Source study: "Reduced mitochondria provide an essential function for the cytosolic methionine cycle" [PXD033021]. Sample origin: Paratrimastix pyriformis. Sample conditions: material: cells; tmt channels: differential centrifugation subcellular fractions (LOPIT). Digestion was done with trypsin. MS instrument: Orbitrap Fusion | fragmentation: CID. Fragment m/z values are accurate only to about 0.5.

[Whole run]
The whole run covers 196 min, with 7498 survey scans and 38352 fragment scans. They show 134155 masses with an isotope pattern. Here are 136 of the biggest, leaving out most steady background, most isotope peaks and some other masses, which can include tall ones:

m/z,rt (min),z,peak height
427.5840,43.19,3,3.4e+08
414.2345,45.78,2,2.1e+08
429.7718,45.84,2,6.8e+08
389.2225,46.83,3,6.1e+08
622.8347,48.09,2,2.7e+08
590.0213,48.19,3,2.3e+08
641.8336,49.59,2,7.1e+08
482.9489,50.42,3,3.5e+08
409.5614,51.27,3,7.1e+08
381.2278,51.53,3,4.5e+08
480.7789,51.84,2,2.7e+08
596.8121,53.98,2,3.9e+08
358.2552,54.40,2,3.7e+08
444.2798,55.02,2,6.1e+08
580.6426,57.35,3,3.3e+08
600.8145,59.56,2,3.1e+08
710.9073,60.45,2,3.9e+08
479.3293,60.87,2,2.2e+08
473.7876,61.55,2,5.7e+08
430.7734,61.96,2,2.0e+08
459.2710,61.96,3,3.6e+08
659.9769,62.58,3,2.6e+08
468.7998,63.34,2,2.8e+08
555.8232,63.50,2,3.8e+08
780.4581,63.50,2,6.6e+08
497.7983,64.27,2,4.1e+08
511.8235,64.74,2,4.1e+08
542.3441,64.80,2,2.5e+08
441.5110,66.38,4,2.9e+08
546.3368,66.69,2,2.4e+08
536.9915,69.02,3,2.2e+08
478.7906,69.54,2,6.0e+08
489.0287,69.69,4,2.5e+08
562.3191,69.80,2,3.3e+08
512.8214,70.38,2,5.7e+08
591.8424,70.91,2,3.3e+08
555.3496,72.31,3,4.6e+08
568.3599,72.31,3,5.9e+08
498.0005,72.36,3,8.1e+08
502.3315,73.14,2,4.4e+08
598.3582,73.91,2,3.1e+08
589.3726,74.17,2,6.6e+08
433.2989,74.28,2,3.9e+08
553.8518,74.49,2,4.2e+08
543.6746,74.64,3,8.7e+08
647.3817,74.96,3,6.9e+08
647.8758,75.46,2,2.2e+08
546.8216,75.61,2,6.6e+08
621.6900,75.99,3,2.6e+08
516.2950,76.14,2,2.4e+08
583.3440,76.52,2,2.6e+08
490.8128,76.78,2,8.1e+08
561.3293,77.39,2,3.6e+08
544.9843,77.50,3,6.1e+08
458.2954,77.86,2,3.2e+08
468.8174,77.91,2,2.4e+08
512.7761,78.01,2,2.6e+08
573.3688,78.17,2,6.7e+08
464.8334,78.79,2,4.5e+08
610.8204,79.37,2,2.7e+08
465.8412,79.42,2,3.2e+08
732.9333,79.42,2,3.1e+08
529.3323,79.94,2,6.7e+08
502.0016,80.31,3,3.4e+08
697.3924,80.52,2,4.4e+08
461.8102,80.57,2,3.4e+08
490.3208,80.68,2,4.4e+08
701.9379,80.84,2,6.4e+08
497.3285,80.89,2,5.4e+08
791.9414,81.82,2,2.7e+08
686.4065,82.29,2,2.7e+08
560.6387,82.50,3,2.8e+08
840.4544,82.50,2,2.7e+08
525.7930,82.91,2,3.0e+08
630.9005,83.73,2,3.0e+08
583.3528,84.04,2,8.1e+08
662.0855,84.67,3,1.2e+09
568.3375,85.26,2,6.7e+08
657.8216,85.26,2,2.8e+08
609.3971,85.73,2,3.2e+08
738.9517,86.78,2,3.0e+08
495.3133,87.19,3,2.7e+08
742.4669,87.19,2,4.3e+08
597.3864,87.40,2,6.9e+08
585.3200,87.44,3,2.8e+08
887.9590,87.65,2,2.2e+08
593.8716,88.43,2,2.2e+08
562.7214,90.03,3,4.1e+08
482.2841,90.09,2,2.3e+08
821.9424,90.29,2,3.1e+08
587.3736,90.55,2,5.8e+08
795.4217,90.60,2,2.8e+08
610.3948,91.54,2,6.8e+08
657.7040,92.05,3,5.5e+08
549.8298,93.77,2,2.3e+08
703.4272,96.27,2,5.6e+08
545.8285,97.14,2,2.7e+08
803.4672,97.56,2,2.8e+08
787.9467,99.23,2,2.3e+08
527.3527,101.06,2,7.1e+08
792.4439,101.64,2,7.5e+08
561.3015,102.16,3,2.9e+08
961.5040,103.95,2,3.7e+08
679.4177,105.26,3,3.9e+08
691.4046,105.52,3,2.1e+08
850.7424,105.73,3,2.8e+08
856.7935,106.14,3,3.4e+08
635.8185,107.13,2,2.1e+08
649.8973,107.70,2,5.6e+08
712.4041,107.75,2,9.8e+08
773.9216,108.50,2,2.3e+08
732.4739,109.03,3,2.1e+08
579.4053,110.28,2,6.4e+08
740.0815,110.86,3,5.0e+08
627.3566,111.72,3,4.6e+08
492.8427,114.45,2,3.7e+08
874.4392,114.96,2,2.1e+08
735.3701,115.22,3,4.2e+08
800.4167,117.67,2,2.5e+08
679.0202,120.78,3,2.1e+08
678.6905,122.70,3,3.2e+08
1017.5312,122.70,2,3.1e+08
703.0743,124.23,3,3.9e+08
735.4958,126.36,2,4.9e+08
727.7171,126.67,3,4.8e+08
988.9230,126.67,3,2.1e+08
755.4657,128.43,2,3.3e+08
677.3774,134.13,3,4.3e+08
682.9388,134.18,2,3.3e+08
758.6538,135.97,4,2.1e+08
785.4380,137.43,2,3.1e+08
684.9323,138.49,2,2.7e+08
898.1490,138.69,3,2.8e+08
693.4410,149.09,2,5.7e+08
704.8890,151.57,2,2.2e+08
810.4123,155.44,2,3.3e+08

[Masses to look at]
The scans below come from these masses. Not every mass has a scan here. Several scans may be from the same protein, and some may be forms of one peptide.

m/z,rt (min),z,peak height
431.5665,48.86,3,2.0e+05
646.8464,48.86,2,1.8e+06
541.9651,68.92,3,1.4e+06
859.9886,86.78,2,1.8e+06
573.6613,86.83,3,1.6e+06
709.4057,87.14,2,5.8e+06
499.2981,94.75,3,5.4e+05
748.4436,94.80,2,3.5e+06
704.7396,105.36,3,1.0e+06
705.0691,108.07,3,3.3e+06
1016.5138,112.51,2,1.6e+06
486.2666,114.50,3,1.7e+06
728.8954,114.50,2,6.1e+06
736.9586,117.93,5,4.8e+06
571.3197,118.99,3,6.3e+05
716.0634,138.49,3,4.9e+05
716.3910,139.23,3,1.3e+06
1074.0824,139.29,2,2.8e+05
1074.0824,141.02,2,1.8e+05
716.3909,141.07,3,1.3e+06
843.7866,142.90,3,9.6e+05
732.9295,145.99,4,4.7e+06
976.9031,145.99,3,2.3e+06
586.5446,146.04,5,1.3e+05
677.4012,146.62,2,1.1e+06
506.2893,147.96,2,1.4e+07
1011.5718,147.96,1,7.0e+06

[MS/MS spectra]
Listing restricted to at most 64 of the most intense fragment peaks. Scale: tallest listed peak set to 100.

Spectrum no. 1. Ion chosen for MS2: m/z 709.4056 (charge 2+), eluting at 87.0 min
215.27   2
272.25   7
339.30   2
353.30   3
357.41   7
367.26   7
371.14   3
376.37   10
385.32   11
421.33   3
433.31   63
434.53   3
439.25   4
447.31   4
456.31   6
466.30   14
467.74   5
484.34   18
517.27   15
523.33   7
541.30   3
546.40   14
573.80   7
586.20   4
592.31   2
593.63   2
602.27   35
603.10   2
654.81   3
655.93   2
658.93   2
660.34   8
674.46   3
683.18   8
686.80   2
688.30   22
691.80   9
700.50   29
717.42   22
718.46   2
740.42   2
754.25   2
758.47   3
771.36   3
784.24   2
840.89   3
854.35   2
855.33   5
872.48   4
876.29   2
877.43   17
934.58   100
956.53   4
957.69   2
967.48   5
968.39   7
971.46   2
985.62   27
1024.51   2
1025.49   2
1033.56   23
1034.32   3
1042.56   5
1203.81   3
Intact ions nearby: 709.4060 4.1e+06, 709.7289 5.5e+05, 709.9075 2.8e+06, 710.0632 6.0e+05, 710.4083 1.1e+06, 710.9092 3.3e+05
Peptide call: TLGLVGC(+57.02)GNIGK(+229.16)
Conf.: 99%
Other candidates: none found
From: Phosphoglycerate dehydrogenase (PAPYR_6384, A0ABQ8UHT1)
Matched peaks:
ion	m/z
b3+	272.25
a4+	357.41
b4-H2O+	367.26
y1+	376.37
b4+	385.32
y2+	433.31
y6++	439.25
a5+	456.31
b5-H2O+	466.30
y7++	467.74
b5+	484.34
y8++	517.27
b6-H2O+	523.33
b6+	541.30
y3+	546.40
y10++	602.27
y4+	660.34
y5+	717.42
y5+ iso1	718.46
b8-H2O+	740.42
b8+	758.47
b9-H2O+	854.35
b9-NH3+	855.33
b9+	872.48
y6+	877.43
y7+	934.58
b10-H2O+	967.48
b10-NH3+	968.39
b10+	985.62
b11-H2O+	1024.51
y8+	1033.56
b11+	1042.56
y10+	1203.81

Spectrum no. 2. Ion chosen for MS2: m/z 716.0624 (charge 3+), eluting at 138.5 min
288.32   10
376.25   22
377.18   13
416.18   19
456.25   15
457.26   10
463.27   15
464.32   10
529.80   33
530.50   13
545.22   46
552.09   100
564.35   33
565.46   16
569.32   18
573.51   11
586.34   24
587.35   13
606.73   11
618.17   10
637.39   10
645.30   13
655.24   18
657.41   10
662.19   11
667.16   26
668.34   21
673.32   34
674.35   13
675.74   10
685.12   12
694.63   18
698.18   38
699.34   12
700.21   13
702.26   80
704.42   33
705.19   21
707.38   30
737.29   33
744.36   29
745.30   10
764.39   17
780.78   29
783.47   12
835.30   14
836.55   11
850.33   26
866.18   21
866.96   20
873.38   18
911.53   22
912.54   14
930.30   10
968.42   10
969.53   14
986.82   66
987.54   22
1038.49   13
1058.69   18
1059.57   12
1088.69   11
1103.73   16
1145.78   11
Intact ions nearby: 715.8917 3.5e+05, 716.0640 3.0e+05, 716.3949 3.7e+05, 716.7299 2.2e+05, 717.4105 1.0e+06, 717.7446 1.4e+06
Peptide call: (+229.16)-ILIVDQFSQEAQEQIR
Conf.: 99%
Other candidates: none found
From: Phosphoglycerate dehydrogenase (PAPYR_6384, A0ABQ8UHT1)
Matched peaks:
ion	m/z
y3+	416.18
b2+	456.25
b7++	529.80
y4+	545.22
b8-H2O++	564.35
b3+	569.32
b8++	573.51
y10++	618.17
b9++	637.39
y5-H2O+	655.24
y5+	673.32
y5+ iso1	674.35
b10++	702.26
b11++	737.29
y6+	744.36
y6+ iso1	745.30
b5+	783.47
b13++	866.18
y7+	873.38
b6+	911.53
b6+ iso1	912.54
b15++	986.82
b7+	1058.69
b7+ iso1	1059.57

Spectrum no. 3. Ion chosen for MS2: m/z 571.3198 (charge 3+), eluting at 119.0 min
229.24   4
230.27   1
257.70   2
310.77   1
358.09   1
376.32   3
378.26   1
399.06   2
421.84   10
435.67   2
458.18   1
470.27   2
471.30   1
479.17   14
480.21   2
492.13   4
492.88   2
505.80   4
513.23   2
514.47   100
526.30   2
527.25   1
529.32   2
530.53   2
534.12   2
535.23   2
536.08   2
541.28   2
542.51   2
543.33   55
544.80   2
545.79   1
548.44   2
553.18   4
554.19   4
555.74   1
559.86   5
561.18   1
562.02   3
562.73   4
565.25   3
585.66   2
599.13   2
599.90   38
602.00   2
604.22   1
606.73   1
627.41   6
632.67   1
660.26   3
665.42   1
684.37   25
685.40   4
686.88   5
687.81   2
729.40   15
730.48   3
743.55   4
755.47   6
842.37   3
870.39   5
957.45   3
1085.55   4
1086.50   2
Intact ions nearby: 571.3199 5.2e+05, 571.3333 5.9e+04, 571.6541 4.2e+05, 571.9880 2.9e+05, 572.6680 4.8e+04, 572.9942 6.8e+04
Peptide call: (+229.16)-VEAAQ(+0.98)LDAGLPELR
Conf.: 80%
Other candidates: something else (prob. 20%)
From: Phosphoglycerate dehydrogenase (PAPYR_6384, A0ABQ8UHT1), if the peptide is right
Matched peaks:
ion	m/z
b6++	421.84
b7++	479.17
b8-H2O++	505.80
y4+ or b8++	514.47
b9++	543.33
b10++	599.90
y5+	627.41
y6+	684.37
y6+ iso1	685.40
b5+	729.40
b5+ iso1	730.48
y7+	755.47
b6+	842.37
y8+	870.39
b7+	957.45
b9+	1085.55
b9+ iso1	1086.50

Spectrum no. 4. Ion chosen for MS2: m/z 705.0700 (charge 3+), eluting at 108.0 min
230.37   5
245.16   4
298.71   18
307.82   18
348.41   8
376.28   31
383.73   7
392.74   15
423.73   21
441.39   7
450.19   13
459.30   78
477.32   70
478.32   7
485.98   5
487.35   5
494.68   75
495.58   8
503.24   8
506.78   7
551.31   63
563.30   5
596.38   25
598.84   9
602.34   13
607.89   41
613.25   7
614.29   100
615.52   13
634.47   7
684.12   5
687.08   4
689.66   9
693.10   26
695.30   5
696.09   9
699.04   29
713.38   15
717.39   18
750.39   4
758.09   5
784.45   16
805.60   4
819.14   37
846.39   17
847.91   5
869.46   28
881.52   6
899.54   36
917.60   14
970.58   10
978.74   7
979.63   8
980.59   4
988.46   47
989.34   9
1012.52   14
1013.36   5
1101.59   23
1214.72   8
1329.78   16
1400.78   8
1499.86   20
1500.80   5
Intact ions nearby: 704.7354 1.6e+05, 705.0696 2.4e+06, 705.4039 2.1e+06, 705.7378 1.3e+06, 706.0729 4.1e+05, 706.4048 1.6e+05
Peptide call: (+229.16)-SSVVDEAALIN(+0.98)AVHTK(+229.16)
Conf.: 99%
Other candidates: none found
From: Phosphoglycerate dehydrogenase (PAPYR_6384, A0ABQ8UHT1)
Matched peaks:
ion	m/z
y3++	307.82
y1+	376.28
y5++	392.74
b6++ or y10+++	423.73
y6++ or b7-H2O++	450.19
y2-H2O+ or b7++	459.30
y2+	477.32
y2+ iso1	478.32
b8-H2O++	485.98
b8++	494.68
b3+	503.24
y7++	506.78
b9++	551.31
y8++	563.30
y3-H2O+	596.38
y9++ or b10-H2O++	598.84
b4+	602.34
b10++	607.89
y3+	614.29
y10++	634.47
y4+	713.38
b5+	717.39
b13++	750.39
y5+	784.45
b14++	819.14
b6+	846.39
b15++	869.46
y6-H2O+	881.52
y6+	899.54
b7+	917.60
b8-H2O+	970.58
b8+	988.46
b8+ iso1	989.34
y7+	1012.52
y7+ iso1	1013.36
b9+	1101.59
b10+	1214.72
b11+	1329.78
b12+	1400.78
b13+	1499.86
b13+ iso1	1500.80

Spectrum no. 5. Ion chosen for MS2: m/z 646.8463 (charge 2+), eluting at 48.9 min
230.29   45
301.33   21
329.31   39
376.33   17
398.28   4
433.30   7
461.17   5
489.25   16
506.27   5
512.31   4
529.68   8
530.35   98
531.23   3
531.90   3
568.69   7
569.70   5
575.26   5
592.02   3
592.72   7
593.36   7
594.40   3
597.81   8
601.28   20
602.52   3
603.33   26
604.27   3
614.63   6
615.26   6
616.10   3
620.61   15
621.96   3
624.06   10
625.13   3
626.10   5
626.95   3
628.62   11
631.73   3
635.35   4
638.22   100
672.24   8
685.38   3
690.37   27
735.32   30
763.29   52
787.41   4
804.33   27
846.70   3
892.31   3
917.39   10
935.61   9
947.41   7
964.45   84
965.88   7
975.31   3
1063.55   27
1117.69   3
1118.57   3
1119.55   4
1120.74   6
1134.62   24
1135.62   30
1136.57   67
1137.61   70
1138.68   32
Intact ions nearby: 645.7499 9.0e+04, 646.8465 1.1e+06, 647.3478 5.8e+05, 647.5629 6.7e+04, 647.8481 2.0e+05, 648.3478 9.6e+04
Peptide call: (+229.16)-VC(+57.02)NC(+57.02)PGK(+229.16)
Conf.: 99%
Other candidates: none found
From: Phosphoglycerate dehydrogenase (PAPYR_6384, A0ABQ8UHT1)
Matched peaks:
ion	m/z
a1+	301.33
b1+	329.31
y1+	376.33
y2+	433.30
a2+	461.17
b2+	489.25
y3-H2O+	512.31
y3+	530.35
y3+ iso1	531.23
a3+	575.26
b3+	603.33
b3+ iso1	604.27
parent-H2O++	638.22
y4+	690.37
b4+	763.29
y5-NH3+	787.41
y5+	804.33
b6+	917.39
y6-NH3+	947.41
y6+	964.45

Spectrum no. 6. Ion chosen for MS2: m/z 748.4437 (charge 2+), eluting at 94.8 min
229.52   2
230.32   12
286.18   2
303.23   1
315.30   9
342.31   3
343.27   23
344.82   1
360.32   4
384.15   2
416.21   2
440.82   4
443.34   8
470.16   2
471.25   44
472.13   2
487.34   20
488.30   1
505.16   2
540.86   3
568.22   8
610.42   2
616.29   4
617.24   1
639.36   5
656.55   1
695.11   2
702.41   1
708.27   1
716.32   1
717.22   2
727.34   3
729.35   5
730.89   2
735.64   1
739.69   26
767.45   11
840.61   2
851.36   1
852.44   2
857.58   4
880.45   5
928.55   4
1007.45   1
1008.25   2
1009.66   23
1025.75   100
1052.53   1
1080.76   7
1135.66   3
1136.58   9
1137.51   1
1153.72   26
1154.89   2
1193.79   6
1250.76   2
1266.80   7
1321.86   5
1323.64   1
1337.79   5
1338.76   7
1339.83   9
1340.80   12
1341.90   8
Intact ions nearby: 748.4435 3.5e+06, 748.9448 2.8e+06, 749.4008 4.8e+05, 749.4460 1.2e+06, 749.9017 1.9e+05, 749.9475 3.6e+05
Peptide call: (+229.16)-LQPAQIEAIGAR
Conf.: 99%
Other candidates: none found
From: Phosphoglycerate dehydrogenase (PAPYR_6384, A0ABQ8UHT1)
Matched peaks:
ion	m/z
y3-NH3+	286.18
a1+	315.30
b1+	343.27
a2+	443.34
y5-NH3+	470.16
b2+	471.25
b2+ iso1	472.13
y5+	487.34
y5+ iso1	488.30
y6+	616.29
y6+ iso1	617.24
b4+	639.36
y7+	729.35
parent-H2O++	739.69
b5+	767.45
y8+	857.58
b6+	880.45
y9+	928.55
b7+	1009.66
y10+	1025.75
b8+	1080.76
y11-H2O+	1135.66
y11-NH3+	1136.58
y11-NH3+ iso1	1137.51
y11+	1153.72
y11+ iso1	1154.89
b9+	1193.79
b11+	1321.86

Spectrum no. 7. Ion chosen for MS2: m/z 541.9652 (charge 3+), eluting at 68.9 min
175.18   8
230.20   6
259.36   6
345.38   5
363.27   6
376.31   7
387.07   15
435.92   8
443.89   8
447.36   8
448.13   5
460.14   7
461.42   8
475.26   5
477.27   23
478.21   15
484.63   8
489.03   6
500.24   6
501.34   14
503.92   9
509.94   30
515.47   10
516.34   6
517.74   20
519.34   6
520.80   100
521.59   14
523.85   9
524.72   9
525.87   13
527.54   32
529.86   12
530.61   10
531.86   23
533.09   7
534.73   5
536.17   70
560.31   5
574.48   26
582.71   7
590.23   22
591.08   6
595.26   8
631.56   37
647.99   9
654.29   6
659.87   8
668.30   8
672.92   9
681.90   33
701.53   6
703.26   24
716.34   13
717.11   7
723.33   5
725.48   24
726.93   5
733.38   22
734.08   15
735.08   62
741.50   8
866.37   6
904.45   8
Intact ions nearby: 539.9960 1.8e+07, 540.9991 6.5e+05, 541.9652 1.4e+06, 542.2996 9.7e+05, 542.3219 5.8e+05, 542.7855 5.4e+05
Peptide call: (+229.16)-MRPGSYLINTSR
Conf.: 99%
Other candidates: none found
From: Phosphoglycerate dehydrogenase (PAPYR_6384, A0ABQ8UHT1)
Matched peaks:
ion	m/z
y1+	175.18
b2++	259.36
y3+	363.27
y4-NH3+	460.14
b6++	461.42
y4+ or y8++	477.27
b2-NH3+	500.24
b7++	517.74
parent-H2O+++	536.17
b8++	574.48
y5+	590.23
y5+ iso1	591.08
b9++	631.56
b4-NH3+	654.29
b10-H2O++	672.92
b10++	681.90
y6+	703.26
b11-H2O++	716.34
b11++	725.48
y7+	866.37

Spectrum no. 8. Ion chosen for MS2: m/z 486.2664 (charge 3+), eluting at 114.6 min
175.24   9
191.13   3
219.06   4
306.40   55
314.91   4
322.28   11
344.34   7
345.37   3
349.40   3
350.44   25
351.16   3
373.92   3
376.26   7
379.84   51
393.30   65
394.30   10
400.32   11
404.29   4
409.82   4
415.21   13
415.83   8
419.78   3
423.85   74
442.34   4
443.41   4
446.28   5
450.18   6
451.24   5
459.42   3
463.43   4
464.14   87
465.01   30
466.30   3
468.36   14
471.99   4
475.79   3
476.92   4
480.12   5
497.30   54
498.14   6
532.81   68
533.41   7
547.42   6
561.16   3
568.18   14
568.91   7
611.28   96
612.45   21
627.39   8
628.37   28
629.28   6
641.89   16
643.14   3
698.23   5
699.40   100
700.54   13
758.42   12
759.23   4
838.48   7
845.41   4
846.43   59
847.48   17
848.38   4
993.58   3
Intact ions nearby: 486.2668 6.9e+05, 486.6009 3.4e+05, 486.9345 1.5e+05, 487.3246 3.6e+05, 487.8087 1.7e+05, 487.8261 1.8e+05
Peptide call: (+229.16)-IVGEAFFAAM(+15.99)R
Conf.: 99%
Other candidates: none found
From: Phosphoglycerate dehydrogenase (PAPYR_6384, A0ABQ8UHT1)
Matched peaks:
ion	m/z
y1+	175.24
y5++	306.40
y2+	322.28
b5++	350.44
y6++	379.84
y3+	393.30
y3+ iso1	394.30
y7++	415.21
b6++	423.85
b2+	442.34
y4-H2O+	446.28
y4+	464.14
y4+ iso1	465.01
b7++	497.30
b8++	532.81
b9++	568.18
y5+	611.28
y5+ iso1	612.45
b4+	628.37
b4+ iso1	629.28
b10++	641.89
b5+	699.40
b5+ iso1	700.54
y6+	758.42
y6+ iso1	759.23
b6+	846.43
b6+ iso1	847.48
b7+	993.58

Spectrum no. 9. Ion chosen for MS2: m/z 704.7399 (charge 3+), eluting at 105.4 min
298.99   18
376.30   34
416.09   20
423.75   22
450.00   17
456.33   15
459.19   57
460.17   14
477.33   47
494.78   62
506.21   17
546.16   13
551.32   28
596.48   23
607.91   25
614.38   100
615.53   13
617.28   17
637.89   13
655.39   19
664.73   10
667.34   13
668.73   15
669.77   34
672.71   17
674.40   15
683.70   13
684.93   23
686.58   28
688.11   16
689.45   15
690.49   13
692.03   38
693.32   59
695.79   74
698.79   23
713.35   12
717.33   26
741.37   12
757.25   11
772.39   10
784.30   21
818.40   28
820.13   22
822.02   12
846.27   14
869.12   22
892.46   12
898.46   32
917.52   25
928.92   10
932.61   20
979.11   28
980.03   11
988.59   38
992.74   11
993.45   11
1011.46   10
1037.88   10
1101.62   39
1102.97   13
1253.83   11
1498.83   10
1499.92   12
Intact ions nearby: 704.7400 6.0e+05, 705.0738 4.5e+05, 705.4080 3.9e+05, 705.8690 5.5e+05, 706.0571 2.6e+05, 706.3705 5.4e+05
Compared with scan 4, this peptide measures about 0.99 Da lighter. The peaks in common include that scan's b9+, b9++, b10++, b15++, y1+, y2+, y3+ and y4+.
Peptide call: (+229.16)-SSVVDEAALINAVHTK(+229.16)
Conf.: 99%
Other candidates: none found
From: Phosphoglycerate dehydrogenase (PAPYR_6384, A0ABQ8UHT1)
Matched peaks:
ion	m/z
y1+	376.30
y6++	450.00
y2+	477.33
b8++	494.78
b9++	551.32
b10++	607.91
y3+	614.38
y3+ iso1	615.53
b11++	664.73
a5+ or y11-H2O++	689.45
y4+	713.35
b5+	717.33
b14++ or a6+	818.40
b15++	869.12
y6+ or y15++	898.46
b7+	917.52
b8+	988.59
b9+	1101.62
b13+	1498.83

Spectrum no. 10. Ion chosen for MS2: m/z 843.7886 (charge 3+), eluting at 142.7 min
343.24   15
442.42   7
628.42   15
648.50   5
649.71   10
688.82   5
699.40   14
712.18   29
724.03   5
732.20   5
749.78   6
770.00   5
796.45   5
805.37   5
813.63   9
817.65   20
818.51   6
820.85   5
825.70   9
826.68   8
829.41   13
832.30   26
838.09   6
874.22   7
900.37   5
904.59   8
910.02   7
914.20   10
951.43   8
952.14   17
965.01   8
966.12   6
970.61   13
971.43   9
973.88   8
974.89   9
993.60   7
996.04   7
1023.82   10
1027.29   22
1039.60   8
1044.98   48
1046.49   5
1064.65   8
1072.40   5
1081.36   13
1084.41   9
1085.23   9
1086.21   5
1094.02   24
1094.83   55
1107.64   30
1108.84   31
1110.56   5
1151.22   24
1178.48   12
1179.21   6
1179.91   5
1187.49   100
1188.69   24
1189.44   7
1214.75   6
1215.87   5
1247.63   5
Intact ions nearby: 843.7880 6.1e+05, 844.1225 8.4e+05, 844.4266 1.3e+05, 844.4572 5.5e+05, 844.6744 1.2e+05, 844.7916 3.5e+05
Compared with scan 7, this peptide measures about 905.47 Da heavier. Moved by the same mass, divided by the ion's charge: that scan's b2++ to 712.18 (b11++ here), b6++ to 914.20 (b15++ here), b7++ to 970.61 (b16++ here), b8++ to 1027.29 (b17++ here), b9++ to 1084.41 (b18++ here).
Peptide call: (+229.16)-IVGEAFFAAMRPGSYLINTSR
Conf.: 99%
Other candidates: none found
From: Phosphoglycerate dehydrogenase (PAPYR_6384, A0ABQ8UHT1)
Matched peaks:
ion	m/z
b1+	343.24
b2+	442.42
b4+	628.42
b5+	699.40
b11++	712.18
b14++	832.30
b15++	914.20
y17++	951.43
b16++	970.61
b7+	993.60
b17++	1027.29
y19++	1044.98
b8+	1064.65
b18++	1084.41
y20-H2O++	1085.23
y20++	1094.02
y10+	1107.64
b20++	1178.48

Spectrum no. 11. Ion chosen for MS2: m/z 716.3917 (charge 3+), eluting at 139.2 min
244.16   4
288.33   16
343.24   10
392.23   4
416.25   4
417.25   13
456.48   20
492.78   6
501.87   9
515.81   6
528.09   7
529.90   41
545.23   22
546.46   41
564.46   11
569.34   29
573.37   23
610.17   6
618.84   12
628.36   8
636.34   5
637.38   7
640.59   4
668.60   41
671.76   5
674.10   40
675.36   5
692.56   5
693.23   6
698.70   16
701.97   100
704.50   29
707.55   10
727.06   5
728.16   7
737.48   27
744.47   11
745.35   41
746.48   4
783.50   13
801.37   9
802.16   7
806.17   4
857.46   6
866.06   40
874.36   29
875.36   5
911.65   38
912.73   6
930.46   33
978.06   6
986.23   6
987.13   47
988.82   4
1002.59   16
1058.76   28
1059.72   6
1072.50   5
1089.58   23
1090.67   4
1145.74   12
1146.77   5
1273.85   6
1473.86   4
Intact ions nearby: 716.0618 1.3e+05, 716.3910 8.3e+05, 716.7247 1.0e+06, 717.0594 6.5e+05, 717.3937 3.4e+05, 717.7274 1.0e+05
Compared with scan 2, the neutral mass is about 0.99 Da heavier. The peaks in common include scan 2's b7+, b7++, b8++, b9++, b10++, b11++, b13++ and b15++.
Peptide call: (+229.16)-ILIVDQFSQEAQEQ(+0.98)IR
Conf.: 95%
Other candidates: none found
From: Phosphoglycerate dehydrogenase (PAPYR_6384, A0ABQ8UHT1)
Matched peaks:
ion	m/z
y2+	288.33
b1+	343.24
y3+	417.25
b2+	456.48
y8-H2O++	492.78
y8++	501.87
b7++	529.90
y9++	545.23
y4+	546.46
b8-H2O++	564.46
b3+	569.34
b8++	573.37
y10++	618.84
b9-H2O++	628.36
b9++	637.38
a4+	640.59
b4+	668.60
y11-H2O++ or y5+	674.10
b10++	701.97
b11++	737.48
y6+	745.35
y6+ iso1	746.48
b5+	783.50
b12++	801.37
b13++	866.06
y7+	874.36
y7+ iso1	875.36
b6+	911.65
b6+ iso1	912.73
b14++	930.46
b15-H2O++	978.06
b15++	987.13
y8+	1002.59
b7+	1058.76
b7+ iso1	1059.72
y9+	1089.58
y9+ iso1	1090.67
b8+	1145.74
b8+ iso1	1146.77
b9+	1273.85
b11+	1473.86

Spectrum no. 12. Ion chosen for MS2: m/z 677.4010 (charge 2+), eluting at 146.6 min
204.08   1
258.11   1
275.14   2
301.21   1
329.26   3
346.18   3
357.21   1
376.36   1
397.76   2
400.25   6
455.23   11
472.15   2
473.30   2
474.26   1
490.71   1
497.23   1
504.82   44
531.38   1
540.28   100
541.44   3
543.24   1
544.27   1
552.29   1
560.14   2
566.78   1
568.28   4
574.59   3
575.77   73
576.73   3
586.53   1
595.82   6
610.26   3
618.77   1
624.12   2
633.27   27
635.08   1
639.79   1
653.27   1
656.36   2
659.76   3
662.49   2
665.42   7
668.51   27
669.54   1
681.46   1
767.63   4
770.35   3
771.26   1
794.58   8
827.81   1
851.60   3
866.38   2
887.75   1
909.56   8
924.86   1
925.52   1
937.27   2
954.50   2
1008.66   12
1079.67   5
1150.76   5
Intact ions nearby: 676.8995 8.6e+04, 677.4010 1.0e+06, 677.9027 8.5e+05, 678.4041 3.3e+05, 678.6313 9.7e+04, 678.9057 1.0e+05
Peptide call: (+229.16)-AVPAILDVAANA
Conf.: 99%
Other candidates: none found
From: Phosphoglycerate dehydrogenase (PAPYR_6384, A0ABQ8UHT1)
Matched peaks:
ion	m/z
y3+	275.14
y4-NH3+	329.26
y4+	346.18
b2+	400.25
y6+	560.14
b4+	568.28
parent-H2O++	668.51
b6+	794.58
b7+	909.56
b8+	1008.66
b9+	1079.67
b10+	1150.76

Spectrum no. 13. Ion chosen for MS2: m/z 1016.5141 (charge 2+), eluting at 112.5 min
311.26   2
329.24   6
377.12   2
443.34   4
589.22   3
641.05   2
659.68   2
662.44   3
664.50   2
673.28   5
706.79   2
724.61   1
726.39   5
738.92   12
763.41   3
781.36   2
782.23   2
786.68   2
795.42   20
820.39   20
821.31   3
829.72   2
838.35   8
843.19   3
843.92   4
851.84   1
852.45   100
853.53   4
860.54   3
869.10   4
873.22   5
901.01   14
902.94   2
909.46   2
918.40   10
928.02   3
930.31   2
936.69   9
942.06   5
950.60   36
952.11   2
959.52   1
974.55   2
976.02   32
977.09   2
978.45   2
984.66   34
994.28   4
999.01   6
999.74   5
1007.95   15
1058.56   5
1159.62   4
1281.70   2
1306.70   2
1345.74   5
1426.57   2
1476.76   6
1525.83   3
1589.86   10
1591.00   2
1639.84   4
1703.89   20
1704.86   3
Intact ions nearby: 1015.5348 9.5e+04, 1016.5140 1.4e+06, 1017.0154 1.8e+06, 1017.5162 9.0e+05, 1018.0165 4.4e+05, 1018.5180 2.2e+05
Peptide call: (+229.16)-M(+15.99)VLHFGQTGEMLNPVN
Conf.: 99%
Other candidates: none found
From: Phosphoglycerate dehydrogenase (PAPYR_6384, A0ABQ8UHT1)
Matched peaks:
ion	m/z
y3+	329.24
y4+	443.34
b4+	726.39
b11++	738.92
b12++	795.42
b13++	852.45
b14++	901.01
b15++	950.60
b7+	1058.56
b10+	1345.74
b11+	1476.76
b12+	1589.86
b12+ iso1	1591.00
b13+	1703.89
b13+ iso1	1704.86

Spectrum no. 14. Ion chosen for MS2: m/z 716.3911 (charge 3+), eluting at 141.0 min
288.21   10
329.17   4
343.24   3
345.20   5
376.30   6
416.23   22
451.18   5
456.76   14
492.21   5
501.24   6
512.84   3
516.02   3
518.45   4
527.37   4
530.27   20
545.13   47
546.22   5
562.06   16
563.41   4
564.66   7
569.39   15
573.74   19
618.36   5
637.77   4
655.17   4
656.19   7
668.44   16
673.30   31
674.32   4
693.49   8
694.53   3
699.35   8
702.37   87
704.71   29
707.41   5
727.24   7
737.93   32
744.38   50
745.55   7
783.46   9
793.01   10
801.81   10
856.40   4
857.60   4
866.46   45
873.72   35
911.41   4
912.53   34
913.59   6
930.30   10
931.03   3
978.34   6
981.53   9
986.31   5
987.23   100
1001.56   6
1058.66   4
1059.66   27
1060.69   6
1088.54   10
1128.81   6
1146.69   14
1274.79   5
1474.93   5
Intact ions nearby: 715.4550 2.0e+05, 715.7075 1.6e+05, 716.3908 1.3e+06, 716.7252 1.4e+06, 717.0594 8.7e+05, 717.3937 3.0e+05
The same precursor as scan 11, but 2 min later. A modification may sit on another residue here, which would move the fragments between the two sites. Recurring here: that scan's b10++, b11++, b12++, b13++, b14++, b15++, y2+ and y10++.
Peptide call: (+229.16)-ILIVDQ(+0.98)FSQEAQEQIR
Conf.: 99%
Other candidates: none found
From: Phosphoglycerate dehydrogenase (PAPYR_6384, A0ABQ8UHT1)
Matched peaks:
ion	m/z
y2+	288.21
b1+	343.24
y3+	416.23
b6++	456.76
y8-H2O++	492.21
y8++	501.24
y4-H2O+	527.37
b7++	530.27
y4+ or y9++	545.13
b3+	569.39
b8++	573.74
y10++	618.36
b9++	637.77
b4+	668.44
y5+	673.30
y5+ iso1	674.32
b10-H2O++	693.49
b10++	702.37
b11++	737.93
y6+	744.38
y6+ iso1	745.55
b5+	783.46
b12-H2O++	793.01
b12++	801.81
y7-NH3+	856.40
b13++	866.46
b6+	912.53
b6+ iso1	913.59
b14++	930.30
b15++	987.23
y8+	1001.56
b7+	1059.66
b7+ iso1	1060.69
y9+	1088.54
b8+	1146.69
b9+	1274.79

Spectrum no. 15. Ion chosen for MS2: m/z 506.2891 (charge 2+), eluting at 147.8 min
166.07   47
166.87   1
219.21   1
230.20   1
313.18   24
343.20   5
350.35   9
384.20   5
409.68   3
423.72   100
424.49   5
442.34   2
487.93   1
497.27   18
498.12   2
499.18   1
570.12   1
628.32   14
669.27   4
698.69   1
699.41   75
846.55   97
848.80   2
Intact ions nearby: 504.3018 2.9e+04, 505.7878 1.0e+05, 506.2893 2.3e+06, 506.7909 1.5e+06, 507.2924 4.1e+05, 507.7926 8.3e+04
Compared with scan 10, this peptide measures about 1517.78 Da lighter. Shared peaks include scan 10's b1+, b2+, b4+ and b5+.
Peptide call: (+229.16)-IVGEAFF
Conf.: 99%
Other candidates: none found
From: Phosphoglycerate dehydrogenase (PAPYR_6384, A0ABQ8UHT1)
Matched peaks:
ion	m/z
y1+	166.07
y2+	313.18
b1+	343.20
y3+	384.20
b2+	442.34
parent-H2O++	497.27
b4+	628.32
y6+	669.27
b5+	699.41
b6+	846.55

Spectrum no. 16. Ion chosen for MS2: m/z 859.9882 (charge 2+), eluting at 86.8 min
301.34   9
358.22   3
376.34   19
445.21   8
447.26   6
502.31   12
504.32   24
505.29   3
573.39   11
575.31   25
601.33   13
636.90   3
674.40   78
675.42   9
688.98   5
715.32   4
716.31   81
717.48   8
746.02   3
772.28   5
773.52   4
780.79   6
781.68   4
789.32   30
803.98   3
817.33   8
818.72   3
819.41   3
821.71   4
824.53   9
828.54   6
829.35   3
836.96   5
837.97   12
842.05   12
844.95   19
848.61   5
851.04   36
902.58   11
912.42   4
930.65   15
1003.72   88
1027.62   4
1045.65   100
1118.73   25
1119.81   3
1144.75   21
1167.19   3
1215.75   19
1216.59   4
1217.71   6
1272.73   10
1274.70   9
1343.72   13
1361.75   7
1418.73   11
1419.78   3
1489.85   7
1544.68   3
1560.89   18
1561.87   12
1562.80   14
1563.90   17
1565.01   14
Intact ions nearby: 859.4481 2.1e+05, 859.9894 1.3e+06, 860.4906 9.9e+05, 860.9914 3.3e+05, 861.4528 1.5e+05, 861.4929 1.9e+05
Peptide call: (+229.16)-AGSGVDTIDVAGAK(+229.16)
Conf.: 99%
Other candidates: none found
From: Phosphoglycerate dehydrogenase (PAPYR_6384, A0ABQ8UHT1)
Matched peaks:
ion	m/z
b1+	301.34
y1+	376.34
b3+	445.21
y2+	447.26
b4+	502.31
y3+	504.32
y3+ iso1	505.29
a5+	573.39
y4+	575.31
b5+	601.33
y5+	674.40
y5+ iso1	675.42
b6+	716.31
b6+ iso1	717.48
y6+	789.32
b7+	817.33
parent-H2O++	851.04
y7+	902.58
b8-H2O+	912.42
b8+	930.65
y8+	1003.72
b9-H2O+	1027.62
b9+	1045.65
y9+	1118.73
y9+ iso1	1119.81
b10+	1144.75
b11+	1215.75
b11+ iso1	1216.59
y10+	1217.71
b12+	1272.73
y11+	1274.70
b13+	1343.72
y12+	1361.75
y13+	1418.73
y13+ iso1	1419.78

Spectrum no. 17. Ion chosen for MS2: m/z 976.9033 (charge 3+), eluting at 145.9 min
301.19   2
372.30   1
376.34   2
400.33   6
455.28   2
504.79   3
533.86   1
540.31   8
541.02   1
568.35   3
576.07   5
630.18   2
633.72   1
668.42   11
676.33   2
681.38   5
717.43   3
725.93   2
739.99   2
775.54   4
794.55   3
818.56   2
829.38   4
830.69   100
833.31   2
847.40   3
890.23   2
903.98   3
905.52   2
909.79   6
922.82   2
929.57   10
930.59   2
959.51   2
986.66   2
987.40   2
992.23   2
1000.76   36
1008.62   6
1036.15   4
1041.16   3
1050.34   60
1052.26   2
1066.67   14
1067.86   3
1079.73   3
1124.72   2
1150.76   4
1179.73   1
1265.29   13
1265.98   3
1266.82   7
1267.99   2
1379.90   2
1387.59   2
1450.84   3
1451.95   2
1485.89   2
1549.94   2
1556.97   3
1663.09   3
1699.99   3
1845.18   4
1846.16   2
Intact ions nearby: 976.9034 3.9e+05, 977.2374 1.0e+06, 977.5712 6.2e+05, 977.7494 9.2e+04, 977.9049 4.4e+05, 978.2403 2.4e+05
Relative to scan 12, this peptide measures about 1574.90 Da heavier. Recurring here: scan 12's b2+, b4+, b6+, b7+, b8+, b9+ and b10+.
Peptide call: (+229.16)-AVPAILDVAANADVISIHVPGGAATK(+229.16)
Conf.: 99%
Other candidates: none found
From: Phosphoglycerate dehydrogenase (PAPYR_6384, A0ABQ8UHT1)
Matched peaks:
ion	m/z
y1+	376.34
b2+	400.33
b4+	568.35
b12++ or y19-H2O+++	668.42
b13++	725.93
b14++	775.54
b6+	794.55
y7+	830.69
b7+	909.79
y8+	929.57
y8+ iso1	930.59
b18++	1000.76
b8+	1008.62
b19-H2O++	1041.16
b19++	1050.34
y9+	1066.67
y9+ iso1	1067.86
b9+	1079.73
y21++	1124.72
b10+	1150.76
y10+	1179.73
y24++	1265.29
y11+	1266.82
y11+ iso1	1267.99
y12+	1379.90
b13+	1450.84
b13+ iso1	1451.95
b14+	1549.94
b15+	1663.09
b17-H2O+	1845.18
b17-H2O+ iso1	1846.16

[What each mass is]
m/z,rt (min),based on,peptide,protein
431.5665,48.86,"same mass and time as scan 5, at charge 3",(+229.16)-VC(+57.02)NC(+57.02)PGK(+229.16),Phosphoglycerate dehydrogenase (A0ABQ8UHT1)
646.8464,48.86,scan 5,(+229.16)-VC(+57.02)NC(+57.02)PGK(+229.16),Phosphoglycerate dehydrogenase (A0ABQ8UHT1)
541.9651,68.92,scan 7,(+229.16)-MRPGSYLINTSR,Phosphoglycerate dehydrogenase (A0ABQ8UHT1)
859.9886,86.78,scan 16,(+229.16)-AGSGVDTIDVAGAK(+229.16),Phosphoglycerate dehydrogenase (A0ABQ8UHT1)
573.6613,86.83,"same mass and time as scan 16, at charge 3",(+229.16)-AGSGVDTIDVAGAK(+229.16),Phosphoglycerate dehydrogenase (A0ABQ8UHT1)
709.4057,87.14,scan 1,TLGLVGC(+57.02)GNIGK(+229.16),Phosphoglycerate dehydrogenase (A0ABQ8UHT1)
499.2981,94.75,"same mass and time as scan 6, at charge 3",(+229.16)-LQPAQIEAIGAR,Phosphoglycerate dehydrogenase (A0ABQ8UHT1)
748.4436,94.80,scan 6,(+229.16)-LQPAQIEAIGAR,Phosphoglycerate dehydrogenase (A0ABQ8UHT1)
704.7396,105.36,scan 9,(+229.16)-SSVVDEAALINAVHTK(+229.16),Phosphoglycerate dehydrogenase (A0ABQ8UHT1)
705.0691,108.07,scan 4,(+229.16)-SSVVDEAALIN(+0.98)AVHTK(+229.16),Phosphoglycerate dehydrogenase (A0ABQ8UHT1)
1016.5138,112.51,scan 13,(+229.16)-M(+15.99)VLHFGQTGEMLNPVN,Phosphoglycerate dehydrogenase (A0ABQ8UHT1)
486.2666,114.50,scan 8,(+229.16)-IVGEAFFAAM(+15.99)R,Phosphoglycerate dehydrogenase (A0ABQ8UHT1)
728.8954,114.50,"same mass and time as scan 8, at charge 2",(+229.16)-IVGEAFFAAM(+15.99)R,Phosphoglycerate dehydrogenase (A0ABQ8UHT1)
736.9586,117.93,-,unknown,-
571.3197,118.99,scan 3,(+229.16)-VEAAQ(+0.98)LDAGLPELR (uncertain),"Phosphoglycerate dehydrogenase (A0ABQ8UHT1), if the peptide is right"
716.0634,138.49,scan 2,(+229.16)-ILIVDQFSQEAQEQIR,Phosphoglycerate dehydrogenase (A0ABQ8UHT1)
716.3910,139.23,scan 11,(+229.16)-ILIVDQFSQEAQEQ(+0.98)IR,Phosphoglycerate dehydrogenase (A0ABQ8UHT1)
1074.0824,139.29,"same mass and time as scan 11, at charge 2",(+229.16)-ILIVDQFSQEAQEQ(+0.98)IR,Phosphoglycerate dehydrogenase (A0ABQ8UHT1)
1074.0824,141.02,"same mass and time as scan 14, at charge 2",(+229.16)-ILIVDQ(+0.98)FSQEAQEQIR,Phosphoglycerate dehydrogenase (A0ABQ8UHT1)
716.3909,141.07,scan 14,(+229.16)-ILIVDQ(+0.98)FSQEAQEQIR,Phosphoglycerate dehydrogenase (A0ABQ8UHT1)
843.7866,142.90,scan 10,(+229.16)-IVGEAFFAAMRPGSYLINTSR,Phosphoglycerate dehydrogenase (A0ABQ8UHT1)
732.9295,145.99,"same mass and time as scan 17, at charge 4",(+229.16)-AVPAILDVAANADVISIHVPGGAATK(+229.16),Phosphoglycerate dehydrogenase (A0ABQ8UHT1)
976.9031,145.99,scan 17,(+229.16)-AVPAILDVAANADVISIHVPGGAATK(+229.16),Phosphoglycerate dehydrogenase (A0ABQ8UHT1)
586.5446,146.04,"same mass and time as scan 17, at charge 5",(+229.16)-AVPAILDVAANADVISIHVPGGAATK(+229.16),Phosphoglycerate dehydrogenase (A0ABQ8UHT1)
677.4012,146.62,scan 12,(+229.16)-AVPAILDVAANA,Phosphoglycerate dehydrogenase (A0ABQ8UHT1)
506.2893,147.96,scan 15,(+229.16)-IVGEAFF,Phosphoglycerate dehydrogenase (A0ABQ8UHT1)
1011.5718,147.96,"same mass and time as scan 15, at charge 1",(+229.16)-IVGEAFF,Phosphoglycerate dehydrogenase (A0ABQ8UHT1)

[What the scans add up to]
- Scans 1, 2, 4, 5, 6, 7, 8, 9, 10, 11, 12, 13, 14, 15, 16 and 17: 13 peptides of Phosphoglycerate dehydrogenase (PAPYR_6384, A0ABQ8UHT1). These scans cover residues 27-42, 96-109, 115-121, 168-179, 199-236, 238-274 and 328-343 of its 343 residues. Scan 3 may belong here too.